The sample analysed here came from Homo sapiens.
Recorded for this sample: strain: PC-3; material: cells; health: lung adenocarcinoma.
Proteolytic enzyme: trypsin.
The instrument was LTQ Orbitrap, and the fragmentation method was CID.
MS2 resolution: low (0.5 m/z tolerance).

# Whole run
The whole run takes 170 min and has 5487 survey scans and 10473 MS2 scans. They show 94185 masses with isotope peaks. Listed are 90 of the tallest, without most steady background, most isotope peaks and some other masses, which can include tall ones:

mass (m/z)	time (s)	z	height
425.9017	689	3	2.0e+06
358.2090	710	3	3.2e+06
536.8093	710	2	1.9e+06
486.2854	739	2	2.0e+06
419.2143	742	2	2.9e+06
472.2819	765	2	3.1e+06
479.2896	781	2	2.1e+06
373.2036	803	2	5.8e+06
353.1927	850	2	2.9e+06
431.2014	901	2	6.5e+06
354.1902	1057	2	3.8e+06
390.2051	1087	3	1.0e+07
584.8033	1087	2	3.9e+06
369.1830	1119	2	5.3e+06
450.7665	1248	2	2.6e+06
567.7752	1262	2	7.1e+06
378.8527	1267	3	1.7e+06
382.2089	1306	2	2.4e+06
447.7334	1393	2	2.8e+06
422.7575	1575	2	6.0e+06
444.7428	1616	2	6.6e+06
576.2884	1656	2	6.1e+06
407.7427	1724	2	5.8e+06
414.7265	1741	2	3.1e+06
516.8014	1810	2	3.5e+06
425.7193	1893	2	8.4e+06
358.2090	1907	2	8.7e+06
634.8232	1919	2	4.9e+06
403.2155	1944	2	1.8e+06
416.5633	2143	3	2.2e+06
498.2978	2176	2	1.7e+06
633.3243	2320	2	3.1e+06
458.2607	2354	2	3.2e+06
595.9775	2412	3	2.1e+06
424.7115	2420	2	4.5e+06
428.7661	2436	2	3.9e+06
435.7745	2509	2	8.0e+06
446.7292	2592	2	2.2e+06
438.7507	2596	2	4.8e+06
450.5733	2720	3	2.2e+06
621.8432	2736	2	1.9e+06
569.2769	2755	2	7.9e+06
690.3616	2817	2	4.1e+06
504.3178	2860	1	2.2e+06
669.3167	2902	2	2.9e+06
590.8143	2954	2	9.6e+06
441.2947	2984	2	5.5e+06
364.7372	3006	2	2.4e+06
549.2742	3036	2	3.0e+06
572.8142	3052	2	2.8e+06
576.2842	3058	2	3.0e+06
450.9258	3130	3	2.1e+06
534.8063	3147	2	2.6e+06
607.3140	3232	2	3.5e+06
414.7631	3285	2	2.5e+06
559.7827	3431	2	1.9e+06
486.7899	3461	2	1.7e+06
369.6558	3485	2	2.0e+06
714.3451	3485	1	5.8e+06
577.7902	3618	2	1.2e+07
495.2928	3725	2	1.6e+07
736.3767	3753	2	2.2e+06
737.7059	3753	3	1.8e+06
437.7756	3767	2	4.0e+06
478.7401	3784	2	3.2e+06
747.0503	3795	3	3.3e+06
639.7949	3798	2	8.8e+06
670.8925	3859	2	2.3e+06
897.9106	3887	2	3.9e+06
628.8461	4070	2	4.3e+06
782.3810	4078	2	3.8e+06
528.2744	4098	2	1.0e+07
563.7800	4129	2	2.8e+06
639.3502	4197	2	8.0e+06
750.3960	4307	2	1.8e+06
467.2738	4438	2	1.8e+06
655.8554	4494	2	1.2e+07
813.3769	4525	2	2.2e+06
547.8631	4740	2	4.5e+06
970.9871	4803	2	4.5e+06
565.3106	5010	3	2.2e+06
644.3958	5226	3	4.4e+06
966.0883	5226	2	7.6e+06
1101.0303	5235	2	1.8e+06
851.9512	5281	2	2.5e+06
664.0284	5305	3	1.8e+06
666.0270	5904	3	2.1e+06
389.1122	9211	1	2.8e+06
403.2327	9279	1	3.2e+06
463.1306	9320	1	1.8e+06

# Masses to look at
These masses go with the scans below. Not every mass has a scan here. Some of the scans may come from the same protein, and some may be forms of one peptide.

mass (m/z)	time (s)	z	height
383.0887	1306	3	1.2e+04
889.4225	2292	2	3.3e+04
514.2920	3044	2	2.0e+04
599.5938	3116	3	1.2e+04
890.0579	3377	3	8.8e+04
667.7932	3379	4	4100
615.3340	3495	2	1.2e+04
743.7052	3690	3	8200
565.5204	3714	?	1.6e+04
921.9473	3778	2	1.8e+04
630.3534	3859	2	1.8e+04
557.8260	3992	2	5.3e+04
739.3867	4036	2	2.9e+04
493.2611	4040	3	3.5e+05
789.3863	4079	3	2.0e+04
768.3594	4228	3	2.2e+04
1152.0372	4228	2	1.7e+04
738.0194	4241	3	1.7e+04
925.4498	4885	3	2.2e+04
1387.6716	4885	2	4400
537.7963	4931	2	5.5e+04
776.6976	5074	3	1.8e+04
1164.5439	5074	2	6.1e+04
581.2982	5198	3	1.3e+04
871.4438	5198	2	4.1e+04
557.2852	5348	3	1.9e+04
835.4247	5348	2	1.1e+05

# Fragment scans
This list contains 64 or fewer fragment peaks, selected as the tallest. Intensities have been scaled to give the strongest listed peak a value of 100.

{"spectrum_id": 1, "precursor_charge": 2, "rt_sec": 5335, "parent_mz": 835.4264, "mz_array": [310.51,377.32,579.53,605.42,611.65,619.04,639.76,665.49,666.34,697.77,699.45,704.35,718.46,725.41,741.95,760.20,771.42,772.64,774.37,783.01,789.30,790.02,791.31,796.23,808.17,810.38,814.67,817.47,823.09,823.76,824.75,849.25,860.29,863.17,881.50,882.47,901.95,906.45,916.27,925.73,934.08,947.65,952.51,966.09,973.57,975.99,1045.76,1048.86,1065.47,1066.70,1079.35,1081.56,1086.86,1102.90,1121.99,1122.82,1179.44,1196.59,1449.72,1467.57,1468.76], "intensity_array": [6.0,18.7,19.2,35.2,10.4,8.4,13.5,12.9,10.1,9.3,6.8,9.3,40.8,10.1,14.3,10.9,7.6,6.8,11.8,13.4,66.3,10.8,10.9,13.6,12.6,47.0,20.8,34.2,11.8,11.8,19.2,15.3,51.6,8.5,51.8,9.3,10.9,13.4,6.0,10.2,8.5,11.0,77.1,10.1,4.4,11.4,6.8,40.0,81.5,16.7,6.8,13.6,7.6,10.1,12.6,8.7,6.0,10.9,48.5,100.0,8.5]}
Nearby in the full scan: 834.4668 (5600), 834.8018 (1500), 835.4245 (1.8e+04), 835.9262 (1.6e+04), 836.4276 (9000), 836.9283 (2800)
Matched peaks: 377.32 (y4) | 605.42 (y7) | 718.46 (y8) | 771.42 (y9-H2O) | 789.30 (y9) | 810.38 (b7) | 860.29 (y10) | 881.50 (b8) | 882.47 (b8 iso1) | 952.51 (b9) | 973.57 (y11) | 1065.47 (b10) | 1179.44 (b12) | 1449.72 (b15-H2O) | 1467.57 (b15) | 1468.76 (b15 iso1)
Call: YVASYLLAALGGNSSPS
Certainty: 0.99
Other candidates: nothing close
From: Large ribosomal subunit protein P2 (RPLP2, P05387)

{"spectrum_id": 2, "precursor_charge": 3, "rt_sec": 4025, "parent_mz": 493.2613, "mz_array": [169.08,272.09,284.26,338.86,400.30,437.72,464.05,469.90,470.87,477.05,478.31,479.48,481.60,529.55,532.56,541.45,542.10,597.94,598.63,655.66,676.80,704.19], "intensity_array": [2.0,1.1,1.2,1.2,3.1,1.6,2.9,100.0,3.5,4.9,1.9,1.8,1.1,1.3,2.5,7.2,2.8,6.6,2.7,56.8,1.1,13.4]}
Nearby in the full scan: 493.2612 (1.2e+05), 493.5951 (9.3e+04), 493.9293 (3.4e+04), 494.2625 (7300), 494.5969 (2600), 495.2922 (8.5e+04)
Matched peaks: 400.30 (y3) | 469.90 (y11+++) | 477.05 (y7++) | 532.56 (y8-H2O++) | 541.45 (y8++) | 597.94 (y9++) | 655.66 (y10++) | 704.19 (y11++)
Call: APDLEYLFEKPR
Certainty: 0.99
Other candidates: nothing close
From: Succinate dehydrogenase assembly factor 2, mitochondrial (SDHAF2, Q9NX18)

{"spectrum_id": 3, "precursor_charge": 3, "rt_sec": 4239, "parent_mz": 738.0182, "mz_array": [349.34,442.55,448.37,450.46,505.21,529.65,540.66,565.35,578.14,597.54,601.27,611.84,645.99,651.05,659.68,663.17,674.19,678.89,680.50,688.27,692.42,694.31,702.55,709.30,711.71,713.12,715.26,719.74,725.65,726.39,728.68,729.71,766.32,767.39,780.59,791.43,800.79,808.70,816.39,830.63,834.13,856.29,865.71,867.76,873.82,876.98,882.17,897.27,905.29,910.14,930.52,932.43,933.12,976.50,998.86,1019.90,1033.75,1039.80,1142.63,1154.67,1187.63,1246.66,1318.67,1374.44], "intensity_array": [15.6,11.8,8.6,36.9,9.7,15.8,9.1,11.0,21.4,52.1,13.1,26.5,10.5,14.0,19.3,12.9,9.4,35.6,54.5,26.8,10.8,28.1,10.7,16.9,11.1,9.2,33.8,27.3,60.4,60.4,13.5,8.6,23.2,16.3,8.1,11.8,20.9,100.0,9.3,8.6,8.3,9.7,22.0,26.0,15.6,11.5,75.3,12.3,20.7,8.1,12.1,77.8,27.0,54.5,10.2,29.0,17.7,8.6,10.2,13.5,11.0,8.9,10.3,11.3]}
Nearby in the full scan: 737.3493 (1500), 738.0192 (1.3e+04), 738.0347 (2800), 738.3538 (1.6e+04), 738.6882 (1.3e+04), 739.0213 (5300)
Matched peaks: 349.34 (y3) | 450.46 (y4) | 578.14 (b9++) | 597.54 (y5) | 659.68 (b10++) | 688.27 (b11++) | 725.65 (y6) | 780.59 (b6) | 808.70 (b13++) | 882.17 (b14++) | 932.43 (b15++) | 1019.90 (b17++) | 1039.80 (b8) | 1154.67 (b9)
Call: LLTHWEQMDYGLQFTSSR
Certainty: 0.90
Other candidates: nothing close
From: ORM1-like protein 2 (ORMDL2, Q53FV1)

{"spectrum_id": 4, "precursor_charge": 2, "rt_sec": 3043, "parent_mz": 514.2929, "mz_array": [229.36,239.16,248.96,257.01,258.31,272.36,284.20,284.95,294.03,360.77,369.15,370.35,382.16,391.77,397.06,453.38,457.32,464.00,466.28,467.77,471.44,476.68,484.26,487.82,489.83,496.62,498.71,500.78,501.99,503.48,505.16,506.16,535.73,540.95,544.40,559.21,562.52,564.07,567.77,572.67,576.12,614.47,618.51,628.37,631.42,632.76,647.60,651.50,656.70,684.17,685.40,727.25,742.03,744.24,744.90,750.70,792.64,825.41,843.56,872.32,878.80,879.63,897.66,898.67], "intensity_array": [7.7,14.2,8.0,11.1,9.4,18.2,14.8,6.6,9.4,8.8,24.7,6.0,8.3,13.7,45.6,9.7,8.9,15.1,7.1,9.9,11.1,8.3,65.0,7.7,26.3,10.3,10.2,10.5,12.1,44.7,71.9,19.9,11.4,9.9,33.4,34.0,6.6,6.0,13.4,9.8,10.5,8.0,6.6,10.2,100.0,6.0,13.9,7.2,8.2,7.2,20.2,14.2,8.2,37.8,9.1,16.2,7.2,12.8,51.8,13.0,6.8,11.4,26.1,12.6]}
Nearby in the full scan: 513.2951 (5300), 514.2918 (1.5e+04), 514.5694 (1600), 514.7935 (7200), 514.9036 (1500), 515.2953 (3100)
Matched peaks: 239.16 (y2-H2O) | 257.01 (y2) | 284.20 (b3) | 397.06 (b4) | 457.32 (y4) | 466.28 (b5-H2O) | 484.26 (b5) | 505.16 (parent-H2O++) | 544.40 (y5) | 631.42 (y6) | 744.24 (y7) | 825.41 (y8-H2O) | 843.56 (y8) | 872.32 (b9)
Call: LAVLSSSLTH
Certainty: 0.99
Other candidates: nothing close
From: Ragulator complex protein LAMTOR1 (LAMTOR1, Q6IAA8)

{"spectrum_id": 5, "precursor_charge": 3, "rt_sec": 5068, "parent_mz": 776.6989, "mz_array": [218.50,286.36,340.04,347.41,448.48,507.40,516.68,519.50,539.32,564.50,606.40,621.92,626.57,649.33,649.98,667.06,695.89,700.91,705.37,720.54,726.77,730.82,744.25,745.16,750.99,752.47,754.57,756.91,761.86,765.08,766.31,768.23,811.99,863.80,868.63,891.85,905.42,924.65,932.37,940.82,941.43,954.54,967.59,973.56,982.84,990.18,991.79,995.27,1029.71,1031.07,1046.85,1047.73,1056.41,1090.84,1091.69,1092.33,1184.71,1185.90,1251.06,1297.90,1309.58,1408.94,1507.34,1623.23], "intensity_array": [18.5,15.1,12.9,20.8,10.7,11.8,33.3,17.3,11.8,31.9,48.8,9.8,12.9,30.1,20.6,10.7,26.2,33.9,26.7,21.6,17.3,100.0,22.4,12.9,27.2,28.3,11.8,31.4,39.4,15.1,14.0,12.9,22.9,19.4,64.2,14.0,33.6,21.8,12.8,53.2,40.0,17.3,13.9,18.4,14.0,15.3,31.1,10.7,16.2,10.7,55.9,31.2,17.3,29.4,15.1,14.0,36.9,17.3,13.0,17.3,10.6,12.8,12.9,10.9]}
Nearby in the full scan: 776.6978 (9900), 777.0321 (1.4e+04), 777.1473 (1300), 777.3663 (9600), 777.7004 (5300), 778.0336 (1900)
Matched peaks: 218.50 (y2) | 347.41 (y3) | 448.48 (y4) | 516.68 (y8++) | 519.50 (y5) | 626.57 (a6) | 649.33 (b11++) | 705.37 (y6) | 730.82 (b12++) | 868.63 (y7) | 905.42 (b14++) | 940.82 (b15++) | 982.84 (b16-H2O++) | 991.79 (b16++) | 1056.41 (b17++) | 1184.71 (b10) | 1185.90 (b10 iso1) | 1297.90 (b11)
Call: LINEPSNDWDIYYWATEAK
Certainty: 0.99
Other candidates: nothing close
From: Succinate dehydrogenase assembly factor 2, mitochondrial (SDHAF2, Q9NX18)

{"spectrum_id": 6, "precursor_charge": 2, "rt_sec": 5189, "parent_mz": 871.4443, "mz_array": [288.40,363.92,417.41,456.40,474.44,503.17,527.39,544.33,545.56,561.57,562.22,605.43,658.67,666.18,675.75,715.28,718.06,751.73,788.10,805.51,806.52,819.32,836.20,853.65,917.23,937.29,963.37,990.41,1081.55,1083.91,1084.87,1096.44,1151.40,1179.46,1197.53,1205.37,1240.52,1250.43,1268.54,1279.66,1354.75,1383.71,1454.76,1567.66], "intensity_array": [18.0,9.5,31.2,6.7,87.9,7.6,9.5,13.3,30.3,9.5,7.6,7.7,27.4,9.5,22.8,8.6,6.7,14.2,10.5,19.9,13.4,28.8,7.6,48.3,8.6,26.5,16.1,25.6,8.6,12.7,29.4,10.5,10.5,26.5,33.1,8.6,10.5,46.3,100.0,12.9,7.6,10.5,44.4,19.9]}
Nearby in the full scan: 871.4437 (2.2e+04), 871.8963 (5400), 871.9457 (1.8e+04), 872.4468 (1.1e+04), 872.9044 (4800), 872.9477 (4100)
Matched peaks: 288.40 (y2) | 417.41 (y3) | 456.40 (y4-H2O) | 474.44 (y4) | 527.39 (y5-H2O) | 544.33 (b5-H2O) | 545.56 (y5) | 562.22 (b5) | 658.67 (y6) | 805.51 (y7) | 937.29 (b8) | 1197.53 (b10) | 1268.54 (b11) | 1279.66 (y11) | 1454.76 (b13) | 1567.66 (b14)
Call: VYTVVDEMFLAGEIR
Certainty: 0.99
Other candidates: nothing close
From: AP-2 complex subunit sigma (AP2S1, P53680)

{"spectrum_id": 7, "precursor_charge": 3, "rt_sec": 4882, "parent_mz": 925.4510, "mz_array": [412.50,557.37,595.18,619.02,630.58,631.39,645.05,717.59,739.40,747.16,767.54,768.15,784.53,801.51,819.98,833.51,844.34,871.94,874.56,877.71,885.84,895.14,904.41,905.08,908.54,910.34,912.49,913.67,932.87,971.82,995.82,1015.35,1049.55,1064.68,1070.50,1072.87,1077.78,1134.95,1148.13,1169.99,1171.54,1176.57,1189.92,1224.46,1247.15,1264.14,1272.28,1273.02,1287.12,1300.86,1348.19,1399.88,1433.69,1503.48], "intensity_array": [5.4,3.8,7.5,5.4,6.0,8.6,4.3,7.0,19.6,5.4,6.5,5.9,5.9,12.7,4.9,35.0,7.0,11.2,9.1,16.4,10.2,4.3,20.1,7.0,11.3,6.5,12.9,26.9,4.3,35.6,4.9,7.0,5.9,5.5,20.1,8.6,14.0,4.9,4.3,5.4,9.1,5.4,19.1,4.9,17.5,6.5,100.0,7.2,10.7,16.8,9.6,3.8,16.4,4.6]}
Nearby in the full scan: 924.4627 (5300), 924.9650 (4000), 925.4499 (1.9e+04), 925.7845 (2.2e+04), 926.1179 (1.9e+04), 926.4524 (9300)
Matched peaks: 557.37 (b5) | 631.39 (y5) | 767.54 (b7-NH3) | 784.53 (b7) | 833.51 (y7) | 877.71 (b16-H2O++) | 971.82 (b18++) | 1015.35 (b19++) | 1072.87 (b20++) | 1272.28 (b23++) | 1300.86 (b11 or b24++) | 1399.88 (b12)
Call: LVTDQNISENWVIDSGAVSDWNVGR
Certainty: 0.90
Other candidates: nothing close
From: a variant or close relative of Low molecular weight phosphotyrosine protein phosphatase (ACP1, P24666)

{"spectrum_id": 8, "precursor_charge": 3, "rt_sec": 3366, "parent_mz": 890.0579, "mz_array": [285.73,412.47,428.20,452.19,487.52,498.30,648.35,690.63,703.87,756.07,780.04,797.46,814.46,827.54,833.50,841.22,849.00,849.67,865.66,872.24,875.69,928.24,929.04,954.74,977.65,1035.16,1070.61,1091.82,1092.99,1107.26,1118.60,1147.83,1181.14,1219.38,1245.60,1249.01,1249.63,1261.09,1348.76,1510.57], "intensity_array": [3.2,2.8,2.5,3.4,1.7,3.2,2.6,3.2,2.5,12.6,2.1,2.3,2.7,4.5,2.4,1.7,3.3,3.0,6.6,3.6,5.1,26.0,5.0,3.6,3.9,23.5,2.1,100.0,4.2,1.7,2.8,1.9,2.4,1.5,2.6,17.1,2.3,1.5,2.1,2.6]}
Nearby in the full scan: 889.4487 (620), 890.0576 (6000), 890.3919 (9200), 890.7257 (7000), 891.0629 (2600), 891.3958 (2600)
Matched peaks: 648.35 (y10++) | 690.63 (y18+++) | 756.07 (y12++) | 797.46 (b8-NH3) | 814.46 (b8) | 849.00 (y14++) | 928.24 (y16++) | 977.65 (y17++) | 1035.16 (y18++) | 1091.82 (y19++) | 1181.14 (b22-H2O++) | 1245.60 (b13) | 1249.01 (y22++) | 1510.57 (y12)
Call: TASNIIDVSAADSQGMEQHEYMDR
Certainty: 0.90
Other candidates: nothing close
From: Ragulator complex protein LAMTOR1 (LAMTOR1, Q6IAA8)

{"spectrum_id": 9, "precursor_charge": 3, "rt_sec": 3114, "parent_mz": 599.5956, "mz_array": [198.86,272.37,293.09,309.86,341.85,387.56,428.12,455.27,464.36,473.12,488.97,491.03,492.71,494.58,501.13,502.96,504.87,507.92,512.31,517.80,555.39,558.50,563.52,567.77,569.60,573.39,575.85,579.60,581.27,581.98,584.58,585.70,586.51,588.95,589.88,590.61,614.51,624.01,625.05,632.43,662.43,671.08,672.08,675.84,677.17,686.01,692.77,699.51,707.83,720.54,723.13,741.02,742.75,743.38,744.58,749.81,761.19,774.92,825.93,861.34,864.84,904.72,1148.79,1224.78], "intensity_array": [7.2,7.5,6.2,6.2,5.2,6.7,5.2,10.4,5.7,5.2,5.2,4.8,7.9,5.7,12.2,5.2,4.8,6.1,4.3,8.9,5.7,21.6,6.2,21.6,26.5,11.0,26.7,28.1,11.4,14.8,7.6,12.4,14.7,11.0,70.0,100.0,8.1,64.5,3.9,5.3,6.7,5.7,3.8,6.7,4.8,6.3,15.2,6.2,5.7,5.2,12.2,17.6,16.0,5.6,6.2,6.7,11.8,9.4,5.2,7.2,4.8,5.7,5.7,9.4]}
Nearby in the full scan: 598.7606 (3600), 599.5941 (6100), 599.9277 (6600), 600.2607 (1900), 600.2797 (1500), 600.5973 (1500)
Matched peaks: no ion series assigned
Call: no peptide assigned

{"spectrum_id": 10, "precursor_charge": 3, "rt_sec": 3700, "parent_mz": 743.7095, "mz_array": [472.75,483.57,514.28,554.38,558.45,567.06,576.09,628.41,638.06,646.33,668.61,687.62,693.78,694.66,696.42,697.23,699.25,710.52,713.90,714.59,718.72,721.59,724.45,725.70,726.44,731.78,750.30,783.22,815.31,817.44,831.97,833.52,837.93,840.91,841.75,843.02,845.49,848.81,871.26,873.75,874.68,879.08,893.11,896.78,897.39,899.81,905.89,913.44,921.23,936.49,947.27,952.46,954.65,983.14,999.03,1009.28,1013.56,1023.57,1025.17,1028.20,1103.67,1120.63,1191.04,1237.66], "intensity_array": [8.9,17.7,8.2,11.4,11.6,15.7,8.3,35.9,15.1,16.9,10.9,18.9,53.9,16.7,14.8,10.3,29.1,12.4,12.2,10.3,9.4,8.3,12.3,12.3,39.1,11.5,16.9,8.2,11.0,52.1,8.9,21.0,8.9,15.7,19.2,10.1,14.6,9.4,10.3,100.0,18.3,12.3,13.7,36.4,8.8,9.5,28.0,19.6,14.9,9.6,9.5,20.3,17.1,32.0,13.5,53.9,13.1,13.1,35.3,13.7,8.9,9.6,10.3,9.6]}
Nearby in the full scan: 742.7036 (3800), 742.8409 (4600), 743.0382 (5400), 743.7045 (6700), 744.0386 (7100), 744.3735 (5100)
Matched peaks: 628.41 (y5) | 873.75 (y15++) | 952.46 (y17++ or y8-H2O) | 1009.28 (b10 or y18++) | 1028.20 (b19++)
Call: NPNSAGRTPNSYLTQAPVWR
Certainty: 0.80
Other candidates: nothing close
From: Putative uncharacterized protein FRMD6-AS1 (FRMD6-AS1, P0C7T7), if the peptide is right

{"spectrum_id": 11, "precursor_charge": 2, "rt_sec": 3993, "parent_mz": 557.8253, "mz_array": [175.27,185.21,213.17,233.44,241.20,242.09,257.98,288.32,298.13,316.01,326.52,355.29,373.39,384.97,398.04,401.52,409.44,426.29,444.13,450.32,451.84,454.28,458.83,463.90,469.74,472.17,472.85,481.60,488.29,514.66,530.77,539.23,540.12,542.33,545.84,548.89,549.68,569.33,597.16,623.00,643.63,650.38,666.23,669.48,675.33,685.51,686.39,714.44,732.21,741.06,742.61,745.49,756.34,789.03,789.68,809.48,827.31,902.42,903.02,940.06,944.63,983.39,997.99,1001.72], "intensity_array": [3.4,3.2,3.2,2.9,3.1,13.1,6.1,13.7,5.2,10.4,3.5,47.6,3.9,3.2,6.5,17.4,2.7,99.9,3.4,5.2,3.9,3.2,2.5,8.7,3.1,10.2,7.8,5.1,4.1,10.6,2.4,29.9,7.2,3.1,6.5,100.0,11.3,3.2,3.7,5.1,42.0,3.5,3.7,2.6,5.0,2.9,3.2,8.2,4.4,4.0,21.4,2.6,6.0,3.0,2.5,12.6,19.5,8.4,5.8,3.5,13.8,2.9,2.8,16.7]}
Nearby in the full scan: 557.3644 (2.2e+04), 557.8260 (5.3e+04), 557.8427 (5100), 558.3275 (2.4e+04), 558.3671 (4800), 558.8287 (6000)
Matched peaks: 175.27 (y1) | 288.32 (y2) | 355.29 (b4-H2O) | 373.39 (b4) | 401.52 (y3) | 454.28 (b5-H2O) | 463.90 (y8-H2O++) | 472.17 (b5) | 514.66 (y4) | 548.89 (parent-H2O++) | 643.63 (y5) | 714.44 (b7) | 742.61 (y6) | 809.48 (b8-H2O) | 827.31 (b8) | 944.63 (y8) | 1001.72 (y9)
Call: IGSDVELLLR
Certainty: 0.98
Other candidates: nothing close
From: Complex III assembly factor LYRM7 (LYRM7, Q5U5X0)

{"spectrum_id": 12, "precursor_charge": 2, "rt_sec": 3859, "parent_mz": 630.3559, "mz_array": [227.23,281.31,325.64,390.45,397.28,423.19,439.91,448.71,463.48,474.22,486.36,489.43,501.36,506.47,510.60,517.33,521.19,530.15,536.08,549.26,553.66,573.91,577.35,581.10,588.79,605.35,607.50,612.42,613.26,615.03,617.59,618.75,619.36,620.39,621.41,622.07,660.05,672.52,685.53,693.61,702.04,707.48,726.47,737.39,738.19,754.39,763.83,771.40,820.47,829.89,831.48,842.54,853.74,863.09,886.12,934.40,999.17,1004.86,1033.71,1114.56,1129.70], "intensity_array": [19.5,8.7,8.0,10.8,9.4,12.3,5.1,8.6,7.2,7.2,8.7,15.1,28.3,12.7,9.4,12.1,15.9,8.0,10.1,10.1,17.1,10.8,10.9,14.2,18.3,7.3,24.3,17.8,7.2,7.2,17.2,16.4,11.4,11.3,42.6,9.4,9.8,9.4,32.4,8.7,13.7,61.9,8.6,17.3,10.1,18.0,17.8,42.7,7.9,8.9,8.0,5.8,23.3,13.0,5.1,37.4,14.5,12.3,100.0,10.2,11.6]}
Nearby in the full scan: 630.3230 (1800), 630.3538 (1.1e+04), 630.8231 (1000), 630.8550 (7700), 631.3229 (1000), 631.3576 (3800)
Matched peaks: 227.23 (b2) | 390.45 (y3) | 489.43 (y4) | 517.33 (y9++) | 553.66 (b5) | 573.91 (y10++) | 621.41 (parent-H2O++) | 707.48 (y6) | 771.40 (b7) | 820.47 (y7) | 842.54 (a8) | 934.40 (y8) | 1033.71 (y9) | 1129.70 (y10-NH3)
Call: ILVNLSMVENK
Certainty: 0.99
Other candidates: nothing close
From: Kita-kyushu lung cancer antigen 1 (CT83, Q5H943)

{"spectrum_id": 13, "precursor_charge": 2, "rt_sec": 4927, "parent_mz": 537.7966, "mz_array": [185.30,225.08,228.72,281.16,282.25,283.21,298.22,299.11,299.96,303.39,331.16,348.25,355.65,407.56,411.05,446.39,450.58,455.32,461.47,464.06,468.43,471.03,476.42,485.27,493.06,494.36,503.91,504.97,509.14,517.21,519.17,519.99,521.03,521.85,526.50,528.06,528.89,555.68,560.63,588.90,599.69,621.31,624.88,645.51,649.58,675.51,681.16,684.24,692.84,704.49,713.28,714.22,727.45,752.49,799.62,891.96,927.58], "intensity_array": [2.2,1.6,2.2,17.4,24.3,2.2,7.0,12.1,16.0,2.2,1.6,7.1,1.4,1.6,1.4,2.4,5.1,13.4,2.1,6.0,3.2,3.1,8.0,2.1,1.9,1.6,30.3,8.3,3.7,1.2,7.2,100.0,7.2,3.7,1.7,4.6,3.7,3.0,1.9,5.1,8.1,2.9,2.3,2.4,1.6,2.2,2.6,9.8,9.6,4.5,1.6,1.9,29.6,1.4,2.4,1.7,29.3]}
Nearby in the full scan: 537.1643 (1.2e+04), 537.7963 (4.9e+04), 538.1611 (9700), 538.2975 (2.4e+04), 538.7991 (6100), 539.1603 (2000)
Matched peaks: 348.25 (y3) | 468.43 (b4-H2O) | 476.42 (y4) | 599.69 (b5) | 727.45 (b6) | 927.58 (b8)
Call: QLLMLQSLE
Certainty: 0.60
Other candidates: nothing close
From: AP-2 complex subunit sigma (AP2S1, P53680), if the peptide is right

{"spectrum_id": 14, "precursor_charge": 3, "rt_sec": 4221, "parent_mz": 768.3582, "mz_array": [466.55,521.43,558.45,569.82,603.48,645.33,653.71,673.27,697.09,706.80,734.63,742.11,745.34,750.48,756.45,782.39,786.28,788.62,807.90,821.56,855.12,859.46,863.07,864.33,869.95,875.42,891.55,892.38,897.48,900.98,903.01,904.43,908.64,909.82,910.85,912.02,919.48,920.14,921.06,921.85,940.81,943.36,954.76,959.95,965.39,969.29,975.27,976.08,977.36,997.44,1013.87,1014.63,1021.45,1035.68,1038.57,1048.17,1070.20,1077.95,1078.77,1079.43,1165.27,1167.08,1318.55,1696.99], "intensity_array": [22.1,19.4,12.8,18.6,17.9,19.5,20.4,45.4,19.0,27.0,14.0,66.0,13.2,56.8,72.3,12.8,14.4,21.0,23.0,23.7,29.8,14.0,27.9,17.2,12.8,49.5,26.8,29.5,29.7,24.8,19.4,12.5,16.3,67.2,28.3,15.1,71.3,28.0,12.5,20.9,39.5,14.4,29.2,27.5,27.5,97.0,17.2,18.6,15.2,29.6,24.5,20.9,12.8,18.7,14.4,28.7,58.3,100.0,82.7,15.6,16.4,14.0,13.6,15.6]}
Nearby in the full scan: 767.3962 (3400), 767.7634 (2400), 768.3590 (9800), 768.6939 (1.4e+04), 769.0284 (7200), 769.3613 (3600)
Matched peaks: 569.82 (y10++) | 673.27 (b6-NH3) | 706.80 (y13++) | 734.63 (b13++) | 742.11 (y14++) | 821.56 (b7) | 863.07 (b16++) | 864.33 (y16++ or a8) | 875.42 (b8-NH3) | 892.38 (b8) | 919.48 (b17++) | 959.95 (b18-H2O++) | 969.29 (b18++) | 997.44 (b19++) | 1070.20 (b20-H2O++) | 1079.43 (b20++)
Call: AYIDNLMADGTC[+71.0371]QDAAIVGYK
Certainty: 0.70
Other candidates: nothing close
From: Profilin-1 (PFN1, P07737), if the peptide is right

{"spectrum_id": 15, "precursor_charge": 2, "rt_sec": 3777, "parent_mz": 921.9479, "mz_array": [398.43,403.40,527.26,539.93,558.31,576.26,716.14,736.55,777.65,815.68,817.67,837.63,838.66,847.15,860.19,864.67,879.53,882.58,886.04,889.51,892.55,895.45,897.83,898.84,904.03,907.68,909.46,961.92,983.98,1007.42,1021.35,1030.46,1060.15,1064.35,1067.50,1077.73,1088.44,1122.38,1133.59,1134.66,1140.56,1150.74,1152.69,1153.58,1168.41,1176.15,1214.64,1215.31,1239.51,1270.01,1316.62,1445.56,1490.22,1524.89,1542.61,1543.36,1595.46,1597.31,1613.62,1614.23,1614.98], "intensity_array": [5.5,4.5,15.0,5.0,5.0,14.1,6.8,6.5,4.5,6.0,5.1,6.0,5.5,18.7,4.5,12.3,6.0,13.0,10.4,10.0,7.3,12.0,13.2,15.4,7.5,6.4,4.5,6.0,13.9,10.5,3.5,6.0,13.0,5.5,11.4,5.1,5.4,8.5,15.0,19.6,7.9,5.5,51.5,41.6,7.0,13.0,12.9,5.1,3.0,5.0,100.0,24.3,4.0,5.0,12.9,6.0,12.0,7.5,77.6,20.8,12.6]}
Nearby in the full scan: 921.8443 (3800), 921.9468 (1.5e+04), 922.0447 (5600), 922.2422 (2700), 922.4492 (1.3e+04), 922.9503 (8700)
Matched peaks: 398.43 (b4) | 527.26 (b5) | 879.53 (b9-H2O) | 889.51 (y8) | 1030.46 (y10-NH3) | 1067.50 (b11) | 1140.56 (a12) | 1150.74 (b12-H2O) | 1168.41 (b12) | 1316.62 (y13) | 1445.56 (y14) | 1524.89 (b15-H2O) | 1542.61 (b15) | 1613.62 (b16)
Call: ALNVEPDGTGLTC[+71.0371]SLAPN
Certainty: 0.90
Other candidates: nothing close
From: Peroxiredoxin-5, mitochondrial (PRDX5, P30044)

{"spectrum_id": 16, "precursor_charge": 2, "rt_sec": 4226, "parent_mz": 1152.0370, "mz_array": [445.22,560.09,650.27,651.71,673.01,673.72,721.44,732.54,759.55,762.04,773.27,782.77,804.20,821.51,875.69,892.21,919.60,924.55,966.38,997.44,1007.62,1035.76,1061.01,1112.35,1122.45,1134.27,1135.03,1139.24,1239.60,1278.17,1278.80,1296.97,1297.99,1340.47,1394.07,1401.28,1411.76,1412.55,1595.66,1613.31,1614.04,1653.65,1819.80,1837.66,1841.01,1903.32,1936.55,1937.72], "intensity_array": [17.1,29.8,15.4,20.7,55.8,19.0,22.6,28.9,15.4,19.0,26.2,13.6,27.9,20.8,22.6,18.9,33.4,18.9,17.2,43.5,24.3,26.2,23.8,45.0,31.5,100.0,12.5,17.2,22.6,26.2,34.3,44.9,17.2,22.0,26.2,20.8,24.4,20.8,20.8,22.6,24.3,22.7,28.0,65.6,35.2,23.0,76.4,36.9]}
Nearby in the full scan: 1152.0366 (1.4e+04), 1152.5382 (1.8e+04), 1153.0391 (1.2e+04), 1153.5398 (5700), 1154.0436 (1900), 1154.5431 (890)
Matched peaks: 445.22 (b4-H2O) | 650.27 (y6) | 721.44 (y7) | 821.51 (b7) | 875.69 (b8-NH3) | 1007.62 (b9) | 1239.60 (y11) | 1296.97 (y12) | 1297.99 (y12 iso1) | 1411.76 (y13) | 1614.04 (y15) | 1653.65 (b15) | 1819.80 (b17-H2O) | 1837.66 (b17) | 1841.01 (y17)
Call: AYIDNLMADGTC[+71.0371]QDAAIVGYK
Certainty: 0.90
Other candidates: nothing close
From: Profilin-1 (PFN1, P07737)

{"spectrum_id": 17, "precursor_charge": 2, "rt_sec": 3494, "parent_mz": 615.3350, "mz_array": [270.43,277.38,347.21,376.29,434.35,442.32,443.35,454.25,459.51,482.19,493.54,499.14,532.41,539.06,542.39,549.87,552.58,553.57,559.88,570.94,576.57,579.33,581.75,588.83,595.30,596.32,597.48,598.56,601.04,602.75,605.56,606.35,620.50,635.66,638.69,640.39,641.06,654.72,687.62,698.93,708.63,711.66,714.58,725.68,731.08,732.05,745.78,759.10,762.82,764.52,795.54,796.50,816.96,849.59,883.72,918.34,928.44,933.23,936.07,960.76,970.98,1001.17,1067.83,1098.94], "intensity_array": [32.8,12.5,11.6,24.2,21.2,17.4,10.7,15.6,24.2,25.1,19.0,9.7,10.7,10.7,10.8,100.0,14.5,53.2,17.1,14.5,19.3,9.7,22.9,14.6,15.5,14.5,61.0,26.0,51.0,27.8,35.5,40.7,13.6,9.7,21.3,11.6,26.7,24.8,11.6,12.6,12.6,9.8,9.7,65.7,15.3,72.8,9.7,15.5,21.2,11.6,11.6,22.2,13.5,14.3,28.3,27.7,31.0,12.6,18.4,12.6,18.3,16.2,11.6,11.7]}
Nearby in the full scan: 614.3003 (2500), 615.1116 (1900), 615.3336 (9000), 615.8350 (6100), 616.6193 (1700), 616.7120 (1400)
Matched peaks: 270.43 (b2) | 347.21 (y3) | 434.35 (y4) | 553.57 (b4) | 576.57 (y6) | 606.35 (parent-H2O++) | 654.72 (b5) | 708.63 (b6-NH3) | 725.68 (b6) | 796.50 (b7) | 883.72 (b8) | 960.76 (y9) | 1098.94 (b10)
Call: RIPWTAASSQL
Certainty: 0.99
Other candidates: nothing close
From: SRA stem-loop-interacting RNA-binding protein, mitochondrial (SLIRP, Q9GZT3)

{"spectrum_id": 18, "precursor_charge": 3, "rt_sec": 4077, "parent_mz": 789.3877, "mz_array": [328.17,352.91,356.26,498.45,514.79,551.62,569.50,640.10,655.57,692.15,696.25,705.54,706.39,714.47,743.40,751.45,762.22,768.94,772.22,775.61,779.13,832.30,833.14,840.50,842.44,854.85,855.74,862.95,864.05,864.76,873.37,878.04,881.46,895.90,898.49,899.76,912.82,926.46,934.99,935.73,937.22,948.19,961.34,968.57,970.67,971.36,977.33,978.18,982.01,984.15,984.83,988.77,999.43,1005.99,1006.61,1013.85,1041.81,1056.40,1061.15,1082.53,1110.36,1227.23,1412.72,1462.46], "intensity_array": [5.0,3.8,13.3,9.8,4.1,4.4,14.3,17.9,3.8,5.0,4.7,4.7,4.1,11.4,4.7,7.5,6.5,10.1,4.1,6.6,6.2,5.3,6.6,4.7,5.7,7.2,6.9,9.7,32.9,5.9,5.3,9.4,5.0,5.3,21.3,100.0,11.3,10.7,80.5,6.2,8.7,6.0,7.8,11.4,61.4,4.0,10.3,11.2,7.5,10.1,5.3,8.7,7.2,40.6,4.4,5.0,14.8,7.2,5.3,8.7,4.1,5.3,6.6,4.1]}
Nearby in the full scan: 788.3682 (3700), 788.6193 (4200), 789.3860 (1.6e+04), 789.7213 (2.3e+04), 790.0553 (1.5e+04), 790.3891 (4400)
Matched peaks: 356.26 (b5) | 498.45 (b7) | 569.50 (b8) | 864.05 (y21++) | 898.49 (y9-H2O) | 899.76 (y22++) | 934.99 (y23++) | 970.67 (y24++) | 988.77 (b26++) | 1005.99 (y25++) | 1041.81 (y26++)
Call: AAAAAAAAAAAAAAAGAGAGAKQTPADGEA
Certainty: 0.60
Other candidates: nothing close
From: Solute carrier family 12 member 2 (SLC12A2, P55011), if the peptide is right

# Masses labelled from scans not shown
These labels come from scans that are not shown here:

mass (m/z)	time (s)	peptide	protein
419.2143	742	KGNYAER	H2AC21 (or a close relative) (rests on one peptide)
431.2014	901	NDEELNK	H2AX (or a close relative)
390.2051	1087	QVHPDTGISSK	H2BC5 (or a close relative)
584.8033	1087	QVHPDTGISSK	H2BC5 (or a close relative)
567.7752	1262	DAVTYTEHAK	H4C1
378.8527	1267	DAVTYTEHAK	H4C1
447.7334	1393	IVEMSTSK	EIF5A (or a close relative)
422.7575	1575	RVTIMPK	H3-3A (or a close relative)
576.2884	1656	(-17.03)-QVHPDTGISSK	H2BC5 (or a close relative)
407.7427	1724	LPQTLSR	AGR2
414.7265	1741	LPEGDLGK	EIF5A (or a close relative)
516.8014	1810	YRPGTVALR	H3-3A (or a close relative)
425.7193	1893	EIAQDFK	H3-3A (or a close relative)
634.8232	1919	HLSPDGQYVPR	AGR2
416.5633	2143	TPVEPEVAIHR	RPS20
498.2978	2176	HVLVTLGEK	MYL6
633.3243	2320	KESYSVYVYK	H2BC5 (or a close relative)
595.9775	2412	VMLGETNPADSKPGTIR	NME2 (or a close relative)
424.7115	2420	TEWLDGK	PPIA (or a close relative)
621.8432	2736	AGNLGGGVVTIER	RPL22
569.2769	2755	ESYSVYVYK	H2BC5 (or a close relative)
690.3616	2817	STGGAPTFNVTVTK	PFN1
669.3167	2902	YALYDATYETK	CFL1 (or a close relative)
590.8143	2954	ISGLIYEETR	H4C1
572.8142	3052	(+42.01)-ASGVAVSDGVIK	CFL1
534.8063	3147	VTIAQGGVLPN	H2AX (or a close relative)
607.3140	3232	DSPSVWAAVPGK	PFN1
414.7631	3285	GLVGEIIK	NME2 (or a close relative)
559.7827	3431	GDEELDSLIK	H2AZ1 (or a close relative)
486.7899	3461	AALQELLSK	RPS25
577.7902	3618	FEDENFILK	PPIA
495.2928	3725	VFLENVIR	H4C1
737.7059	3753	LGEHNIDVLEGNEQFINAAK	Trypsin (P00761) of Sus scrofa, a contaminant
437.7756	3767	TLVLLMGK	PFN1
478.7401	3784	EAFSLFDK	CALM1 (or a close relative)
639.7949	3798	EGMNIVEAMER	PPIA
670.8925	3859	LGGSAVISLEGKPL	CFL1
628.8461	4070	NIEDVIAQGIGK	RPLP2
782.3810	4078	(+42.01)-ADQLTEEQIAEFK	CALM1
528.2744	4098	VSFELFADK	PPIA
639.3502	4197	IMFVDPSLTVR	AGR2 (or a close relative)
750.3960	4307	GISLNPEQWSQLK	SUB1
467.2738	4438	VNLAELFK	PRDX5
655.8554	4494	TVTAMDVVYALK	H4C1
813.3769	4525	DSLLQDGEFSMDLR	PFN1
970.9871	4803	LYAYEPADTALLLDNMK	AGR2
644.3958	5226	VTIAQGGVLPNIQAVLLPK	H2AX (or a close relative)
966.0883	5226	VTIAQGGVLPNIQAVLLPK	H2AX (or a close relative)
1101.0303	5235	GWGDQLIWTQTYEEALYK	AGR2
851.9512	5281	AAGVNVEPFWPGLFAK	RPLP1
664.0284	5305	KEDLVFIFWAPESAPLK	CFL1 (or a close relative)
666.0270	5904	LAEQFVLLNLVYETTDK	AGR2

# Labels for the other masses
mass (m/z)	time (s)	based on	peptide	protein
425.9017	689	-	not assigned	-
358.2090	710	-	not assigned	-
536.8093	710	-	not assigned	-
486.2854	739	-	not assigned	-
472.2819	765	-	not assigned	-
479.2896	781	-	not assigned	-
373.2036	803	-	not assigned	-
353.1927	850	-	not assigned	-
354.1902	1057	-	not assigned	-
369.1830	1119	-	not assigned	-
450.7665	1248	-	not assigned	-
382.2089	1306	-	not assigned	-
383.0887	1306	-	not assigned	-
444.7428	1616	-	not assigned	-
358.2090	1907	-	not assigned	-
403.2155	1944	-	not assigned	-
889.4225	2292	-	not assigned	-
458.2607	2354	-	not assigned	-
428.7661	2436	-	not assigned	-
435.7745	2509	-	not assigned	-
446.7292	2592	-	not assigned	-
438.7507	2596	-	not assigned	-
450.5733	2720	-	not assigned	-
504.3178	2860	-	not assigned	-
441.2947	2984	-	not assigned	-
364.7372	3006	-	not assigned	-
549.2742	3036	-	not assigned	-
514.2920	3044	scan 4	LAVLSSSLTH	LAMTOR1
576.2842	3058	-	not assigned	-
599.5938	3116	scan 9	not assigned	-
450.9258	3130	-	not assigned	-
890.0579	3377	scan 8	TASNIIDVSAADSQGMEQHEYMDR	LAMTOR1
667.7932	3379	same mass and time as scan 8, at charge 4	TASNIIDVSAADSQGMEQHEYMDR	LAMTOR1
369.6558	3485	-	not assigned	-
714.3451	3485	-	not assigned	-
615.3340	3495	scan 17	RIPWTAASSQL	SLIRP
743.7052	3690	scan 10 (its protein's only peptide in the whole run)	NPNSAGRTPNSYLTQAPVWR (uncertain)	FRMD6-AS1, if the peptide is right (rests on one peptide)
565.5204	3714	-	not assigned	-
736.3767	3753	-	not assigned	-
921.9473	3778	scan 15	ALNVEPDGTGLTC[+71.0371]SLAPN	PRDX5
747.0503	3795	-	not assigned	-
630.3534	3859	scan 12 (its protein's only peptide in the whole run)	ILVNLSMVENK	CT83 (rests on one peptide)
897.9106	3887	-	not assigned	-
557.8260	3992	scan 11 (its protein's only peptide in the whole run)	IGSDVELLLR	LYRM7 (rests on one peptide)
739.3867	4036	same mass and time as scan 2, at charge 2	APDLEYLFEKPR	SDHAF2
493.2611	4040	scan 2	APDLEYLFEKPR	SDHAF2
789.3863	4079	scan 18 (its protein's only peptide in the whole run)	AAAAAAAAAAAAAAAGAGAGAKQTPADGEA (uncertain)	SLC12A2, if the peptide is right (rests on one peptide)
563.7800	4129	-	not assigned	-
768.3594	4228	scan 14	AYIDNLMADGTC[+71.0371]QDAAIVGYK (uncertain)	PFN1, if the peptide is right
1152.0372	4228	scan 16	AYIDNLMADGTC[+71.0371]QDAAIVGYK	PFN1
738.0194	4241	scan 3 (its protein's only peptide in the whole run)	LLTHWEQMDYGLQFTSSR	ORMDL2 (rests on one peptide)
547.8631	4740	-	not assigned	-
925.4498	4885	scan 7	LVTDQNISENWVIDSGAVSDWNVGR	a variant or close relative of ACP1
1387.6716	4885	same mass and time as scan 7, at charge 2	LVTDQNISENWVIDSGAVSDWNVGR	a variant or close relative of ACP1
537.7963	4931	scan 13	QLLMLQSLE (uncertain)	AP2S1, if the peptide is right
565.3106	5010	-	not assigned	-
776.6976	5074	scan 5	LINEPSNDWDIYYWATEAK	SDHAF2
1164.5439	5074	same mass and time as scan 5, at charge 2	LINEPSNDWDIYYWATEAK	SDHAF2
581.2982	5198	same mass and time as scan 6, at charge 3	VYTVVDEMFLAGEIR	AP2S1
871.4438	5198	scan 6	VYTVVDEMFLAGEIR	AP2S1
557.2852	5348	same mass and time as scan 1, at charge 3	YVASYLLAALGGNSSPS	RPLP2
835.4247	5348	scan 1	YVASYLLAALGGNSSPS	RPLP2
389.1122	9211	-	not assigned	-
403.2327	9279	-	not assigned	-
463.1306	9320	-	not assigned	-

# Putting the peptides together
- Scans 2 and 5: 2 peptides of Succinate dehydrogenase assembly factor 2, mitochondrial (SDHAF2, Q9NX18). These scans cover residues 108-126 and 155-166 of its 166 residues.
- Scans 4 and 8: 2 peptides of Ragulator complex protein LAMTOR1 (LAMTOR1, Q6IAA8). These scans cover residues 61-84 and 92-101 of its 161 residues.